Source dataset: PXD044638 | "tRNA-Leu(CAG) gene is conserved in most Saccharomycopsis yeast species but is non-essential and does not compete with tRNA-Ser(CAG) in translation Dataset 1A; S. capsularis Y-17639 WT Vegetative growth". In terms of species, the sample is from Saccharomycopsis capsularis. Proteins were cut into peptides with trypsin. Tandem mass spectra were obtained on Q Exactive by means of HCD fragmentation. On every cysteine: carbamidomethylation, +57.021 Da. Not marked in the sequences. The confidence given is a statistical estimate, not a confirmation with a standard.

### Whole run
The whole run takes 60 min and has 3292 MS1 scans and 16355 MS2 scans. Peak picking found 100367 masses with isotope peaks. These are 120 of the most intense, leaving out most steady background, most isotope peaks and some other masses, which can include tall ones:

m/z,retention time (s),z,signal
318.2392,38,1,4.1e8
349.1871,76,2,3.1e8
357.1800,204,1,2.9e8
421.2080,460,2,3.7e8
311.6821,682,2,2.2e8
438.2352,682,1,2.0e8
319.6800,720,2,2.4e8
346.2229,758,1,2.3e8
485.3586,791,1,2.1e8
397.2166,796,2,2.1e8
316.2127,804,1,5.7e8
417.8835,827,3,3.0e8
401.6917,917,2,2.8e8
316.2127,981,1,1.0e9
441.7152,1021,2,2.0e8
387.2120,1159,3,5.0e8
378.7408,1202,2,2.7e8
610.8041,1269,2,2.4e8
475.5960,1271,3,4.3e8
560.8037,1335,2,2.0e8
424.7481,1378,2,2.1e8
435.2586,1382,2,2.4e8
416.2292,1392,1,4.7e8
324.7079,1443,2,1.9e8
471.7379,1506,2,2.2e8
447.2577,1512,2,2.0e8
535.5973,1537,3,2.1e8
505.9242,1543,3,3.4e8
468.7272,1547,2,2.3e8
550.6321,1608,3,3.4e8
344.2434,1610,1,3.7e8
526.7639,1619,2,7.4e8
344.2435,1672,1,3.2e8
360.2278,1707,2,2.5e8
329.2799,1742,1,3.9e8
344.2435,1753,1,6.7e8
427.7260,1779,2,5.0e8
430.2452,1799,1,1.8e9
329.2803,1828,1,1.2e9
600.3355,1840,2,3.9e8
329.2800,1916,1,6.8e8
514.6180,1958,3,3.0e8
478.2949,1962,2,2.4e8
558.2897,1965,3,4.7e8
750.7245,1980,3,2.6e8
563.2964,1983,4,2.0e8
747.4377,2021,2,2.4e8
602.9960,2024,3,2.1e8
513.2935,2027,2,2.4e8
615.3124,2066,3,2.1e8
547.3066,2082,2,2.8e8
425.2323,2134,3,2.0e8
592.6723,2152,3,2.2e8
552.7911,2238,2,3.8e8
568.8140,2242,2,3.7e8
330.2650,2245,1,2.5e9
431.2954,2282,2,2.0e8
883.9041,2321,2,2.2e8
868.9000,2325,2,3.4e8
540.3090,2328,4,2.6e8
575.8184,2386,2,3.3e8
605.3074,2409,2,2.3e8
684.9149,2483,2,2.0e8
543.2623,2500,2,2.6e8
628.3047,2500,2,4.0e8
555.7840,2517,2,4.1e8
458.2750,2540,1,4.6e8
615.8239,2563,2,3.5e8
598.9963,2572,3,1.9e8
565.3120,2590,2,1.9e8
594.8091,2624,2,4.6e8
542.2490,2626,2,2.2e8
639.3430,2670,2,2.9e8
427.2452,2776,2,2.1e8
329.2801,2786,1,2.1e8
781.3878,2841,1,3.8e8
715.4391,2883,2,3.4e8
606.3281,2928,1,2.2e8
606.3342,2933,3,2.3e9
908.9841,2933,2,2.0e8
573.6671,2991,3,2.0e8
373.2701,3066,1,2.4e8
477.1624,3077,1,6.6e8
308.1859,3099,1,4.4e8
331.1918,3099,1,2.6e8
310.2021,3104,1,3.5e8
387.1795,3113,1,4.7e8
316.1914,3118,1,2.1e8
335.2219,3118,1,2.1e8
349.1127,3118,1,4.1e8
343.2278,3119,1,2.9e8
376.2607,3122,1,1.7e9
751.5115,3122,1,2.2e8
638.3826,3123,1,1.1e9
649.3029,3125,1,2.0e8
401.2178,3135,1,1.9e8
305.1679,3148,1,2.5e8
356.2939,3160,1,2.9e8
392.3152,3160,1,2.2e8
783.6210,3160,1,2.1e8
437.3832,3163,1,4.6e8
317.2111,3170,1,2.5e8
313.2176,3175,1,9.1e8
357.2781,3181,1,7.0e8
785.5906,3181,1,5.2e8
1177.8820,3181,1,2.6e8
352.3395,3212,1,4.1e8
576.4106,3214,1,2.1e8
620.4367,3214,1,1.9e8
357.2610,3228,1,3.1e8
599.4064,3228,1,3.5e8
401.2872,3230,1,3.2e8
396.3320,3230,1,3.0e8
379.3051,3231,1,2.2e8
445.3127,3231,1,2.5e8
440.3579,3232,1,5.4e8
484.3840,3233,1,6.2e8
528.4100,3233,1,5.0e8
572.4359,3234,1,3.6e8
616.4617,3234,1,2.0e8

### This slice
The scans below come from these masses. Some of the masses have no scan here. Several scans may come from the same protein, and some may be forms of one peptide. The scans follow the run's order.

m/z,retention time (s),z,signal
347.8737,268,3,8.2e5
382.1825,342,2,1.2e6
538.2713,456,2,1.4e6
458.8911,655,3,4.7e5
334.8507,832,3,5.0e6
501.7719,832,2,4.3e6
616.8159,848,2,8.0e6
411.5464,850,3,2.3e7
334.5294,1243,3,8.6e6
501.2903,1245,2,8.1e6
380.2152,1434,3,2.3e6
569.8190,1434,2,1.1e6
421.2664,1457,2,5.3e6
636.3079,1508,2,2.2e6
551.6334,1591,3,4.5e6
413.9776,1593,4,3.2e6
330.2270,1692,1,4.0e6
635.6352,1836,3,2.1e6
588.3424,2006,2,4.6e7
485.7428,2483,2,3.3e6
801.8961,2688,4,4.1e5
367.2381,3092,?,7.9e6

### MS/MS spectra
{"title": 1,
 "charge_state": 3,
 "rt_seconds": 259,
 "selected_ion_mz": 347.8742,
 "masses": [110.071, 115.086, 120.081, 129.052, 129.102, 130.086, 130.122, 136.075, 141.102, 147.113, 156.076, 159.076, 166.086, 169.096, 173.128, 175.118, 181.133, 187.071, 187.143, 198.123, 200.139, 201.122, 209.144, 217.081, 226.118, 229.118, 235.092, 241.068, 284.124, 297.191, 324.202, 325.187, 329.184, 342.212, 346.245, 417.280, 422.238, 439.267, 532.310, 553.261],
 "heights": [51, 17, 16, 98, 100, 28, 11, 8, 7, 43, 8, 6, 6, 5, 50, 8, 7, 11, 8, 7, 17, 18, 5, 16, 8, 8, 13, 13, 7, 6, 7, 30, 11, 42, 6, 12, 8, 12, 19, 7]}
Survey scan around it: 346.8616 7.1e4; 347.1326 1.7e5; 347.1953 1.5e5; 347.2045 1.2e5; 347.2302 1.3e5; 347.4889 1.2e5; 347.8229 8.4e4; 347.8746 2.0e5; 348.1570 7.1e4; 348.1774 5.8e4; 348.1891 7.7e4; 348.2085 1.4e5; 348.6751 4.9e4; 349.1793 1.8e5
Assigned peaks: 147.113 [y1], 346.245 [y3], 417.280 [y4], 209.144 [y4^2], 532.310 [y5], 342.212 [b3], 439.267 [b4], 129.102 [y1-18], 130.086 [y1-17], 324.202 [b3-18], 325.187 [b3-17], 422.238 [b4-17], 284.124 [PAD internal]
Suggested sequence: KVNPADAAKK (prob. 99%)

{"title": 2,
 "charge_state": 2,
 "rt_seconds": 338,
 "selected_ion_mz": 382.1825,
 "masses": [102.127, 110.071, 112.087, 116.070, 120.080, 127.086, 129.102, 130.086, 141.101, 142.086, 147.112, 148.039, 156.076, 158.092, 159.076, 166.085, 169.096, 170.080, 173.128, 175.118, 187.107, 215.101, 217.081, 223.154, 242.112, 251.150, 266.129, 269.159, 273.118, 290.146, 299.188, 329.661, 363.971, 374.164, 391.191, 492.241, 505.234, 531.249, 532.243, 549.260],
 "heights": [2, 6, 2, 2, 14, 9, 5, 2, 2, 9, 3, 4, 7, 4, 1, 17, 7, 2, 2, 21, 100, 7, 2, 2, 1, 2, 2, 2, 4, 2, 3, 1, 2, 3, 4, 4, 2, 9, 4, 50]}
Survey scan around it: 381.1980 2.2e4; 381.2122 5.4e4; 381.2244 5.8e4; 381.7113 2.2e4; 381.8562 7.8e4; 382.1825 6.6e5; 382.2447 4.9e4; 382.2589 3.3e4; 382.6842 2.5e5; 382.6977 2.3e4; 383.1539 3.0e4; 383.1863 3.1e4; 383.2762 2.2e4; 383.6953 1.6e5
Assigned peaks: 175.118 [y1], 290.146 [y2], 391.191 [y3], 492.241 [y4], 549.260 [y5], 215.101 [b2], 158.092 [y1-17], 273.118 [y2-17], 374.164 [y3-17], 531.249 [y5-18], 532.243 [y5-17], 266.129 [y5-18^2], 187.107 [a2], 159.076 [GT internal], 217.081 [TD internal], 112.087 [imm(R-17)]
Suggested sequence: DVGTTDR (prob. 90%)

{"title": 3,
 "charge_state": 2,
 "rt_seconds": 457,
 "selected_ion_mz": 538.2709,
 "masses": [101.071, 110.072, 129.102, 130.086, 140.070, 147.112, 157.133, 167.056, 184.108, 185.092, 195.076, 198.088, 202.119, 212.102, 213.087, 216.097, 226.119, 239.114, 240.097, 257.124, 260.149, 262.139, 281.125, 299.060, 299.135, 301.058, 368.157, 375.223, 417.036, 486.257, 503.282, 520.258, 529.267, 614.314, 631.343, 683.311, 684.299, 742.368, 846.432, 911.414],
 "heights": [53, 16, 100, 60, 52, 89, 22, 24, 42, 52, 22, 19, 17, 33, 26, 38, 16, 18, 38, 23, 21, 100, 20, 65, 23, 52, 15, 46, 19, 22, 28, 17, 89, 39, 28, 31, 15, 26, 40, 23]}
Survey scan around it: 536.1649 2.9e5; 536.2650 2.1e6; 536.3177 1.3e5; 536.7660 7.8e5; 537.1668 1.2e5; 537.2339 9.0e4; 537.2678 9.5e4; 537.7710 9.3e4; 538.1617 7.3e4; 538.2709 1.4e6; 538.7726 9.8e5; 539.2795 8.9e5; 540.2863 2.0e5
Assigned peaks: 147.112 [y1], 262.139 [y2], 375.223 [y3], 503.282 [y4], 631.343 [y5], 846.432 [y7], 129.102 [y1-18], 130.086 [y1-17], 486.257 [y4-17], 614.314 [y5-17], 742.368 [y6-17], 212.102 [b2-18], 213.087 [b2-17], 299.135 [b3-18], 683.311 [b6-18], 684.299 [b6-17], 911.414 [b8-18], 101.071 [a1], 202.119 [a2], 529.267 [precursor-18^2], 198.088 [SQ-18 internal], 216.097 [SQ internal], 257.124 [QQ internal]
Suggested sequence: QTSQQQLDK (prob. 99%)

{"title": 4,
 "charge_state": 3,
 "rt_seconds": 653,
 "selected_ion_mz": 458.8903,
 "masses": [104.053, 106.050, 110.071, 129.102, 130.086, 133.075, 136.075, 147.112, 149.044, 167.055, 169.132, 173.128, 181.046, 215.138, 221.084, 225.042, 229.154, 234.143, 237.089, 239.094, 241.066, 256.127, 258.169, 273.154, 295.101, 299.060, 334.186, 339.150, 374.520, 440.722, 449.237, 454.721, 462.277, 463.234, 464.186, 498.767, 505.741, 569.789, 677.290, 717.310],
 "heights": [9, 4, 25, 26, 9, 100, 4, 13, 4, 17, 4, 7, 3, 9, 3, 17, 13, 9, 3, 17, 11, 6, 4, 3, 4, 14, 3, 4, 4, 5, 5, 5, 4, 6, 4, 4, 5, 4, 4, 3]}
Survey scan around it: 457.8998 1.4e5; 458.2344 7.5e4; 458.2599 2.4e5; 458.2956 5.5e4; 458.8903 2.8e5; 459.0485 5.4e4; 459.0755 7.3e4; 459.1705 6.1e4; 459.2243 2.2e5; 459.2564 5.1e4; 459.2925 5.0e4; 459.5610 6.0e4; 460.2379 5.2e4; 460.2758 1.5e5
Assigned peaks: no assignments
Suggested sequence: no peptide assigned

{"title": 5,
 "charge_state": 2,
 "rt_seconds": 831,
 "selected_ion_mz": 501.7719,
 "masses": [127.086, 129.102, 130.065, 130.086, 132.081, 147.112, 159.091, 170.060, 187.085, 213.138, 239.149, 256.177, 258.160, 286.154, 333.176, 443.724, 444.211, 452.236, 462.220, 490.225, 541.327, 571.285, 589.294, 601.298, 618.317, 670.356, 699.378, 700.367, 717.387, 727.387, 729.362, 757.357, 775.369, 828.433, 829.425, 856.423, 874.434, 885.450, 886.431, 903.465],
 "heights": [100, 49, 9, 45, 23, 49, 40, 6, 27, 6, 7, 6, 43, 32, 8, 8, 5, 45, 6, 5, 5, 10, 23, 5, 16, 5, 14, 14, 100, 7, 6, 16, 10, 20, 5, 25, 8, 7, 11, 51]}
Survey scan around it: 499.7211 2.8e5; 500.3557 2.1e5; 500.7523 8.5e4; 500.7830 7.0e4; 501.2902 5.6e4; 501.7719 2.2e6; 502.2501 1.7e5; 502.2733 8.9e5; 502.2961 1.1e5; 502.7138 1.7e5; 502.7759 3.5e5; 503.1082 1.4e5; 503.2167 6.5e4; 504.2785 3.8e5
Assigned peaks: 147.112 [y1], 333.176 [y3], 462.220 [y4], 618.317 [y5], 717.387 [y6], 903.465 [y7], 452.236 [y7^2], 286.154 [b2], 541.327 [b4], 727.387 [b6], 856.423 [b7], 129.102 [y1-18], 130.086 [y1-17], 444.211 [y4-18], 601.298 [y5-17], 699.378 [y6-18], 700.367 [y6-17], 885.450 [y7-18], 886.431 [y7-17], 443.724 [y7-17^2], 258.160 [a2], 828.433 [a7], 256.177 [VR internal], 159.091 [imm(W)]
Suggested sequence: VWVREGEK (prob. 99%)

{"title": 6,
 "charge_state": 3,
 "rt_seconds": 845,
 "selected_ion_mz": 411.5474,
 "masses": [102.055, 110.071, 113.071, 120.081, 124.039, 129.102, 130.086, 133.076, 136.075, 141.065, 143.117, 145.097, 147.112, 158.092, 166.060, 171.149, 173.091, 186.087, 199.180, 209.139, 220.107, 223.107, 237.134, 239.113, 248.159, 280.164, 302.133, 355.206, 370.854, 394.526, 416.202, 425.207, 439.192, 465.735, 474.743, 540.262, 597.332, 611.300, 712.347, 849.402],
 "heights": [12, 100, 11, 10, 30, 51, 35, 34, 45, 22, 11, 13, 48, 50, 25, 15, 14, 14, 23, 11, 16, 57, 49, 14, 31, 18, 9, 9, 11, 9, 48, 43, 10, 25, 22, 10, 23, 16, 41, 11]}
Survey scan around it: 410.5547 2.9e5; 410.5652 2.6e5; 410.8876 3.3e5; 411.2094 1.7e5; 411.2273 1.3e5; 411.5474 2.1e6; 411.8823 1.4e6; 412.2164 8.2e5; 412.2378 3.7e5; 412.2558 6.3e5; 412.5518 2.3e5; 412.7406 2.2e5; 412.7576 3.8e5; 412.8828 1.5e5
Assigned peaks: 147.112 [y1], 248.159 [y2], 540.262 [y4], 611.300 [y5], 712.347 [y6], 849.402 [y7], 425.207 [y7^2], 474.743 [y8^2], 186.087 [b2], 129.102 [y1-18], 130.086 [y1-17], 416.202 [y7-18^2], 465.735 [y8-18^2], 158.092 [a2], 145.097 [TA-28 internal], 173.091 [TA internal], 209.139 [VH-28 internal], 237.134 [VH internal], 239.113 [HT internal], 302.133 [TAE internal], 439.192 [HTAE internal], 102.055 [imm(E)], 110.071 [imm(H)], 136.075 [imm(Y)]
Suggested sequence: NAVVHTAEYTK (prob. 99%)

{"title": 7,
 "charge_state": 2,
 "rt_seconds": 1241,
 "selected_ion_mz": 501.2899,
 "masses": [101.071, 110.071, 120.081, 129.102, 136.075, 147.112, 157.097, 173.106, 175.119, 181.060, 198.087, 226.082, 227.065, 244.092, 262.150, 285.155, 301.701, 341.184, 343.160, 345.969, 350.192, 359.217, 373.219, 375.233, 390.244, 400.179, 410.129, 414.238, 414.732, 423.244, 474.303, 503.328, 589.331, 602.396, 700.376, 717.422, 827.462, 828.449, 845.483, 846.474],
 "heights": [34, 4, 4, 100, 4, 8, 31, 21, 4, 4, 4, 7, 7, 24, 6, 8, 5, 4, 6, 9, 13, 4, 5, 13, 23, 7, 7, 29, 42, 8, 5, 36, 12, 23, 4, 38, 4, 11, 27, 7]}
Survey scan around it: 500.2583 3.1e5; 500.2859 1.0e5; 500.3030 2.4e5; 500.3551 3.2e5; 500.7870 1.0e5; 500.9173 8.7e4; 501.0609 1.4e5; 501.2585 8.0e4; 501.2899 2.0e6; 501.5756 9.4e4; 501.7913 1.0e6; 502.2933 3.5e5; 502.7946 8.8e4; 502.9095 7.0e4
Assigned peaks: 147.112 [y1], 390.244 [y3], 503.328 [y4], 602.396 [y5], 301.701 [y5^2], 717.422 [y6], 359.217 [y6^2], 845.483 [y7], 423.244 [y7^2], 157.097 [b2], 285.155 [b3], 400.179 [b4], 373.219 [y3-17], 827.462 [y7-18], 828.449 [y7-17], 414.238 [y7-18^2], 414.732 [y7-17^2], 129.102 [a2], 244.092 [QD internal], 343.160 [VQD internal], 101.071 [imm(Q)]
Suggested sequence: GVQDVLSRK (prob. 99%)

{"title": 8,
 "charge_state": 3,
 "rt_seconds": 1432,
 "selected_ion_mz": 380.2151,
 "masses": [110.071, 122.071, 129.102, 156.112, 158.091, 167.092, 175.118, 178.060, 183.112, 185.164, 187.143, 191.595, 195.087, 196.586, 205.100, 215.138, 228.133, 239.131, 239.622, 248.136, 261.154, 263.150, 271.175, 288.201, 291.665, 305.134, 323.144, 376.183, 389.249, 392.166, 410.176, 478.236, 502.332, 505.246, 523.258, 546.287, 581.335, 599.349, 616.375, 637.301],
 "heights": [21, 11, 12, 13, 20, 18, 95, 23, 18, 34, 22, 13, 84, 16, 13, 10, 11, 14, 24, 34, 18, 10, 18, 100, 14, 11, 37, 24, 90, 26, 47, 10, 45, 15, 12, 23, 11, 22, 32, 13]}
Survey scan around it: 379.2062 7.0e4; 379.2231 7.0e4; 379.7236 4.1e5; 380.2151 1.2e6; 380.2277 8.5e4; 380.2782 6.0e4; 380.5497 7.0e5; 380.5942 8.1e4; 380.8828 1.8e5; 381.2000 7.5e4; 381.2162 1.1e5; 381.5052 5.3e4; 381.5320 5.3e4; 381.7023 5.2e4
Assigned peaks: 175.118 [y1], 288.201 [y2], 389.249 [y3], 502.332 [y4], 616.375 [y5], 195.087 [b2], 323.144 [b3], 410.176 [b4], 523.258 [b5], 637.301 [b6], 158.091 [y1-17], 271.175 [y2-17], 599.349 [y5-17], 305.134 [b3-18], 392.166 [b4-18], 196.586 [b4-18^2], 505.246 [b5-18], 167.092 [a2], 187.143 [LT-28 internal], 215.138 [LT internal], 228.133 [LN internal], 110.071 [imm(H)]
Suggested sequence: GHQSLNLTLR (prob. 99%)

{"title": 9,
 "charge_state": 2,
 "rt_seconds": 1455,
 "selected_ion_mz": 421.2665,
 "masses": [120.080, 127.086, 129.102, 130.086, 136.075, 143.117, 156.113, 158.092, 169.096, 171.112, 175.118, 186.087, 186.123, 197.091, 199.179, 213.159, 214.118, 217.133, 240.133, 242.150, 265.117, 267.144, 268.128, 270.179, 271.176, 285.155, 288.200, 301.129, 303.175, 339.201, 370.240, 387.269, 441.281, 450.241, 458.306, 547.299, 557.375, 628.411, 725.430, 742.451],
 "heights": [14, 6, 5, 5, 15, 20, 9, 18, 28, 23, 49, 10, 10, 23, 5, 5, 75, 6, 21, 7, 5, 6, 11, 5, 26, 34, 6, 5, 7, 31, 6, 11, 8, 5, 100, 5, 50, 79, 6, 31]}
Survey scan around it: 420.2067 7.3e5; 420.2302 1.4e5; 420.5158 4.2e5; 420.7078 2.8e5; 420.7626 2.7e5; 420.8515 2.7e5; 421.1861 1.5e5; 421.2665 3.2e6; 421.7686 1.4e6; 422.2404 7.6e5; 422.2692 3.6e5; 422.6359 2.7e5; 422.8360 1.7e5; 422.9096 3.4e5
Assigned peaks: 175.118 [y1], 288.200 [y2], 387.269 [y3], 458.306 [y4], 557.375 [y5], 628.411 [y6], 742.451 [y7], 214.118 [b2], 285.155 [b3], 158.092 [y1-17], 271.176 [y2-17], 370.240 [y3-17], 441.281 [y4-17], 725.430 [y7-17], 197.091 [b2-17], 267.144 [b3-18], 268.128 [b3-17], 186.123 [a2], 143.117 [AV-28 internal], 171.112 [AV internal], 186.087 [NA internal], 213.159 [VL internal], 242.150 [AVA internal], 270.179 [VAV internal]
Suggested sequence: VNAVAVLR (prob. 99%)

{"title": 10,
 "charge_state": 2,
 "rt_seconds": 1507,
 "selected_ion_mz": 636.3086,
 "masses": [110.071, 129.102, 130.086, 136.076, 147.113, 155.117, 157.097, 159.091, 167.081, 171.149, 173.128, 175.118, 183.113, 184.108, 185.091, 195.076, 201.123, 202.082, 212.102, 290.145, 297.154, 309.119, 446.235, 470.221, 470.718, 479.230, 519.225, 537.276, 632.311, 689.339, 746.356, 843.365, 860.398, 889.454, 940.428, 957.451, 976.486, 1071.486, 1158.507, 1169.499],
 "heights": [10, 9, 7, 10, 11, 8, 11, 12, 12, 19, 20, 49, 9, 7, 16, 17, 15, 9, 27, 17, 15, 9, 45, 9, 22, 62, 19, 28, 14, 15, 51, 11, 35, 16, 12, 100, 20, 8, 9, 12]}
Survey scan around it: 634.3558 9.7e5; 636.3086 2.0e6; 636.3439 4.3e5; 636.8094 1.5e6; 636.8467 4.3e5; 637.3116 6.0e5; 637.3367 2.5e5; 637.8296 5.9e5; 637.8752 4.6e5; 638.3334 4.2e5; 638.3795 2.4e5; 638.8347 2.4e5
Assigned peaks: 175.118 [y1], 290.145 [y2], 446.235 [y4], 632.311 [y5], 689.339 [y6], 746.356 [y7], 860.398 [y8], 957.451 [y9], 479.230 [y9^2], 1071.486 [y10], 201.123 [b2], 843.365 [y8-17], 940.428 [y9-17], 470.221 [y9-18^2], 470.718 [y9-17^2], 183.113 [b2-18], 297.154 [b3-18], 173.128 [a2], 129.102 [GV-28 internal], 157.097 [GV internal], 184.108 [NP-28 internal], 202.082 [SN internal], 212.102 [NP internal], 159.091 [imm(W)]
Suggested sequence: LSNPNGGWGVDR (prob. 99%)

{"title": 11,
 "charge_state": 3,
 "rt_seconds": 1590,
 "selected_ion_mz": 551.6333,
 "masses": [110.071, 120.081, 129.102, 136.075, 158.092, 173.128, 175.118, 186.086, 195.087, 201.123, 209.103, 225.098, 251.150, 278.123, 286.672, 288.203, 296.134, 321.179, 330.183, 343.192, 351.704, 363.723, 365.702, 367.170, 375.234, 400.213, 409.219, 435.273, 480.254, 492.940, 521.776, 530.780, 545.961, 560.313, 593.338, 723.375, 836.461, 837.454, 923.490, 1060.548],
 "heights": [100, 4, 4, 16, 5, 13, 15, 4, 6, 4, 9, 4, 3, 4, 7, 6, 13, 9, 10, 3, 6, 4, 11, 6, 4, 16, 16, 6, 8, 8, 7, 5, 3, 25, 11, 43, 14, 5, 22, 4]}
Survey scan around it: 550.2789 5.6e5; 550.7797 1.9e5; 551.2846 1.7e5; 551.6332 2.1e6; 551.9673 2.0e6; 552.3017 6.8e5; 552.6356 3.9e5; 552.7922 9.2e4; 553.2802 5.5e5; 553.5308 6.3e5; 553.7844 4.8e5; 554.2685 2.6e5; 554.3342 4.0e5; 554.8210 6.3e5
Assigned peaks: 175.118 [y1], 288.203 [y2], 375.234 [y3], 560.313 [y5], 723.375 [y6], 836.461 [y7], 923.490 [y8], 1060.548 [y9], 530.780 [y9^2], 296.134 [b3], 367.170 [b4], 480.254 [b5], 593.338 [b6], 365.702 [b7^2], 409.219 [b8^2], 158.092 [y1-17], 521.776 [y9-18^2], 278.123 [b3-18], 400.213 [b8-18^2], 545.961 [precursor-17^3], 173.128 [SL-28 internal], 186.086 [GQ internal], 195.087 [GH internal], 201.123 [SL internal], 209.103 [HA internal], 225.098 [HS internal], 251.150 [LH internal], 435.273 [HALL internal], 110.071 [imm(H)], 136.075 [imm(Y)]
Suggested sequence: TGHALLHSLYGQSLR (prob. 99%)

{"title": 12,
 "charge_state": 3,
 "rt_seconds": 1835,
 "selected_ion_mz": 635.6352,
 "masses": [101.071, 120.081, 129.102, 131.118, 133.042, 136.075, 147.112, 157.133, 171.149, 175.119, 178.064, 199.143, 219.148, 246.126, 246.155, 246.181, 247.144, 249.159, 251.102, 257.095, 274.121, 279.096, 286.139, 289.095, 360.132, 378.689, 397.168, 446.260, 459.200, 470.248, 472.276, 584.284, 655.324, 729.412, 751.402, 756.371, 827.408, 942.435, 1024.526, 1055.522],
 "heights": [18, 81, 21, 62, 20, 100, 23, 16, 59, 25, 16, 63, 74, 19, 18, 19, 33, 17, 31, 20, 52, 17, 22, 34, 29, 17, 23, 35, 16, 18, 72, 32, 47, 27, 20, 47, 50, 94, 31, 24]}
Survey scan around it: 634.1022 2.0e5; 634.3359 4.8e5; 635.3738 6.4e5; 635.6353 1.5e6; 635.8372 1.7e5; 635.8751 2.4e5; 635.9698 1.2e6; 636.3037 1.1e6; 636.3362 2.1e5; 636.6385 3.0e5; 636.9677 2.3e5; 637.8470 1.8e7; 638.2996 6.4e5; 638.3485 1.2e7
Assigned peaks: 175.119 [y1], 246.155 [y2], 470.248 [y4], 584.284 [y5], 655.324 [y6], 756.371 [y7], 378.689 [y7^2], 827.408 [y8], 942.435 [y9], 1055.522 [y10], 274.121 [b2], 246.126 [a2], 286.139 [AVD internal], 360.132 [CQA internal], 459.200 [CQAV internal], 101.071 [imm(Q)], 133.042 [imm(C(cam))], 136.075 [imm(Y)]
Suggested sequence: ICQAVDYIDATANSHAR (prob. 99%)

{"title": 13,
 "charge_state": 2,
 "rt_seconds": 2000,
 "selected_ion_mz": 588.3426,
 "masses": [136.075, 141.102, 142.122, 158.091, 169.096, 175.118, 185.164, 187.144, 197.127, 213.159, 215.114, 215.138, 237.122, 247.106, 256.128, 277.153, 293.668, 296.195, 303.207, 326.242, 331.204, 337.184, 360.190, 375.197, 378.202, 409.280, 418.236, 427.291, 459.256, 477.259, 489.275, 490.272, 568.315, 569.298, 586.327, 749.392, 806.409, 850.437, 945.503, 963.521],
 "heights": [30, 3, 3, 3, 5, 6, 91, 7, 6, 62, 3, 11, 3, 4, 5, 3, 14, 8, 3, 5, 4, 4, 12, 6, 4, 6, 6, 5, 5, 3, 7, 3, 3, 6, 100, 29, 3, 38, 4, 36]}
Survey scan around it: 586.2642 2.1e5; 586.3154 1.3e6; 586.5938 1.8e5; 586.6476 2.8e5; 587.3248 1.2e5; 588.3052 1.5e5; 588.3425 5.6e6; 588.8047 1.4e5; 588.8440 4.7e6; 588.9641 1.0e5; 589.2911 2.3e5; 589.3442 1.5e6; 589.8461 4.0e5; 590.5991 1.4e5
Assigned peaks: no assignments
Suggested sequence: not identified

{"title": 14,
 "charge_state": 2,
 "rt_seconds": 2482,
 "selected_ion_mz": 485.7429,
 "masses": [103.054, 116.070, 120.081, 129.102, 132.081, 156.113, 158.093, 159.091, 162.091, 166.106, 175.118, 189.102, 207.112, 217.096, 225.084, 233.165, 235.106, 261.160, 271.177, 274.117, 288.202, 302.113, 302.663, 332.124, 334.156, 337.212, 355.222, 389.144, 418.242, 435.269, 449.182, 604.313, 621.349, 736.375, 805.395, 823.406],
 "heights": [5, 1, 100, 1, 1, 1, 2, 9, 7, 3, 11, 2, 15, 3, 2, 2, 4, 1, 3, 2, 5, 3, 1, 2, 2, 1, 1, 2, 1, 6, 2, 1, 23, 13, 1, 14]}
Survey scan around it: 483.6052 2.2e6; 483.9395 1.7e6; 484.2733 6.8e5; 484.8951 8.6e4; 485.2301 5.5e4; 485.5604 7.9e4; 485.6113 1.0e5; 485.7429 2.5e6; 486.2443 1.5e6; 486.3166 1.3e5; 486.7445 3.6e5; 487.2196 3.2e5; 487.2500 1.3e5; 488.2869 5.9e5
Assigned peaks: 175.118 [y1], 288.202 [y2], 435.269 [y3], 621.349 [y4], 736.375 [y5], 823.406 [y6], 235.106 [b2], 158.093 [y1-17], 271.177 [y2-17], 418.242 [y3-17], 302.663 [y4-17^2], 805.395 [y6-18], 217.096 [b2-18], 332.124 [b3-18], 207.112 [a2], 233.165 [FI-28 internal], 261.160 [FI internal], 274.117 [DW-28 internal], 302.113 [DW internal], 334.156 [WF internal], 389.144 [SDW internal], 449.182 [DWF internal], 120.081 [imm(F)], 159.091 [imm(W)]
Suggested sequence: FSDWFIR (prob. 99%)

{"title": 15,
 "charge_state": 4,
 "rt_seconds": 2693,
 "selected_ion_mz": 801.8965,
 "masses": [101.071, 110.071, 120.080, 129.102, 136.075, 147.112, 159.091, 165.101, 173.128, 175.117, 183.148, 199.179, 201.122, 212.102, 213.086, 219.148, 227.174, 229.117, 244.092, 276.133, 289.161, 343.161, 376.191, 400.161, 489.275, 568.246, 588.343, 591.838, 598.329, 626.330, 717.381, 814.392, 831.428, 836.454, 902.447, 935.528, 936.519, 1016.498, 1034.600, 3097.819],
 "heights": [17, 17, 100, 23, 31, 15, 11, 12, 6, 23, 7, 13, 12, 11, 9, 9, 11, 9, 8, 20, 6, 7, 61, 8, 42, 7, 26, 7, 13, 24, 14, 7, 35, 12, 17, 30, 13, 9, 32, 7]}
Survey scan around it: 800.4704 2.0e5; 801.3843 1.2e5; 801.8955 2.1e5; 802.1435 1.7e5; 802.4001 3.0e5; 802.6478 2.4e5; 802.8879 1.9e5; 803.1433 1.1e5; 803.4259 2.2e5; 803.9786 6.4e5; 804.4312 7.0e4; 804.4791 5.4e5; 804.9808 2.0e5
Assigned peaks: 175.117 [y1], 289.161 [y2], 376.191 [y3], 489.275 [y4], 588.343 [y5], 717.381 [y6], 831.428 [y7], 1016.498 [y9], 227.174 [b2], 626.330 [b5], 836.454 [b7], 935.528 [b8], 1034.600 [b9], 814.392 [y7-17], 199.179 [a2], 598.329 [a5], 173.128 [IS-28 internal], 201.122 [IS internal], 229.117 [ID internal], 244.092 [NE internal], 276.133 [FQ internal], 343.161 [NEV internal], 400.161 [DHF internal], 101.071 [imm(Q)], 110.071 [imm(H)], 120.080 [imm(F)]
Suggested sequence: LIDHFPLVVFQTGSGTQSNM[Oxidation]NANEVISNR (prob. 90%)

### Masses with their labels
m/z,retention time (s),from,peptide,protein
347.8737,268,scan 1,KVNPADAAKK,40S ribosomal protein S26 (A0AAV5QVB5)
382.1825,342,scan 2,DVGTTDR,"Succinate dehydrogenase [ubiquinone] flavoprotein subunit, mitochondrial (A0AAV5QX09)"
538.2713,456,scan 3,QTSQQQLDK,"Aldehyde dehydrogenase 5, mitochondrial (A0AAV5QNR9)"
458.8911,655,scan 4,no label,-
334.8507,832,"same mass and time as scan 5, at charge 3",VWVREGEK,Fructose-bisphosphate aldolase (A0AAV5QQR6)
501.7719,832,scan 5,VWVREGEK,Fructose-bisphosphate aldolase (A0AAV5QQR6)
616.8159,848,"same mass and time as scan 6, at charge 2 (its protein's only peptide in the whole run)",NAVVHTAEYTK,Uncharacterized protein (A0AAV5QUH3) (rests on one peptide)
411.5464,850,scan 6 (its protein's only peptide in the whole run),NAVVHTAEYTK,Uncharacterized protein (A0AAV5QUH3) (rests on one peptide)
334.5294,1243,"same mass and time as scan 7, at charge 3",GVQDVLSRK,Fructose-bisphosphate aldolase (A0AAV5QQR6)
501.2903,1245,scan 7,GVQDVLSRK,Fructose-bisphosphate aldolase (A0AAV5QQR6)
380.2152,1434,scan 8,GHQSLNLTLR,"Isocitrate dehydrogenase [NAD] subunit 2, mitochondrial (A0AAV5QGK1)"
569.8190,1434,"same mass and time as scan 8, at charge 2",GHQSLNLTLR,"Isocitrate dehydrogenase [NAD] subunit 2, mitochondrial (A0AAV5QGK1)"
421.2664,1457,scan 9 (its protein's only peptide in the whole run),VNAVAVLR,Superoxide dismutase [Cu-Zn] (A0AAV5QKD6) (rests on one peptide)
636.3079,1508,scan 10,LSNPNGGWGVDR,Ribosomal 60S subunit protein L7A (A0AAV5QD89)
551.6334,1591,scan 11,TGHALLHSLYGQSLR,"Succinate dehydrogenase [ubiquinone] flavoprotein subunit, mitochondrial (A0AAV5QX09)"
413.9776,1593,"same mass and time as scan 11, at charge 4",TGHALLHSLYGQSLR,"Succinate dehydrogenase [ubiquinone] flavoprotein subunit, mitochondrial (A0AAV5QX09)"
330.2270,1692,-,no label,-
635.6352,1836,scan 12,ICQAVDYIDATANSHAR,ATP-dependent 6-phosphofructokinase (A0AAV5QP62)
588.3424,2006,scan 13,no label,-
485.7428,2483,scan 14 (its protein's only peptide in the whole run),FSDWFIR,Eukaryotic translation initiation factor 3 subunit L (A0AAV5QJ08) (rests on one peptide)
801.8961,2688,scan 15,LIDHFPLVVFQTGSGTQSNM[Oxidation]NANEVISNR,fumarate hydratase (A0AAV5QR16)
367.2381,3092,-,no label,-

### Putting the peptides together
- Scans 2 and 11: 2 peptides of Succinate dehydrogenase [ubiquinone] flavoprotein subunit, mitochondrial (DASC09_063460, A0AAV5QX09, Saccharomycopsis crataegensis). These scans cover residues 193-207 and 546-552 of its 645 residues.
- Scans 5 and 7: 2 peptides of Fructose-bisphosphate aldolase (DASC09_045880, A0AAV5QQR6, Saccharomycopsis crataegensis). These scans cover residues 2-10 and 334-341 of its 360 residues.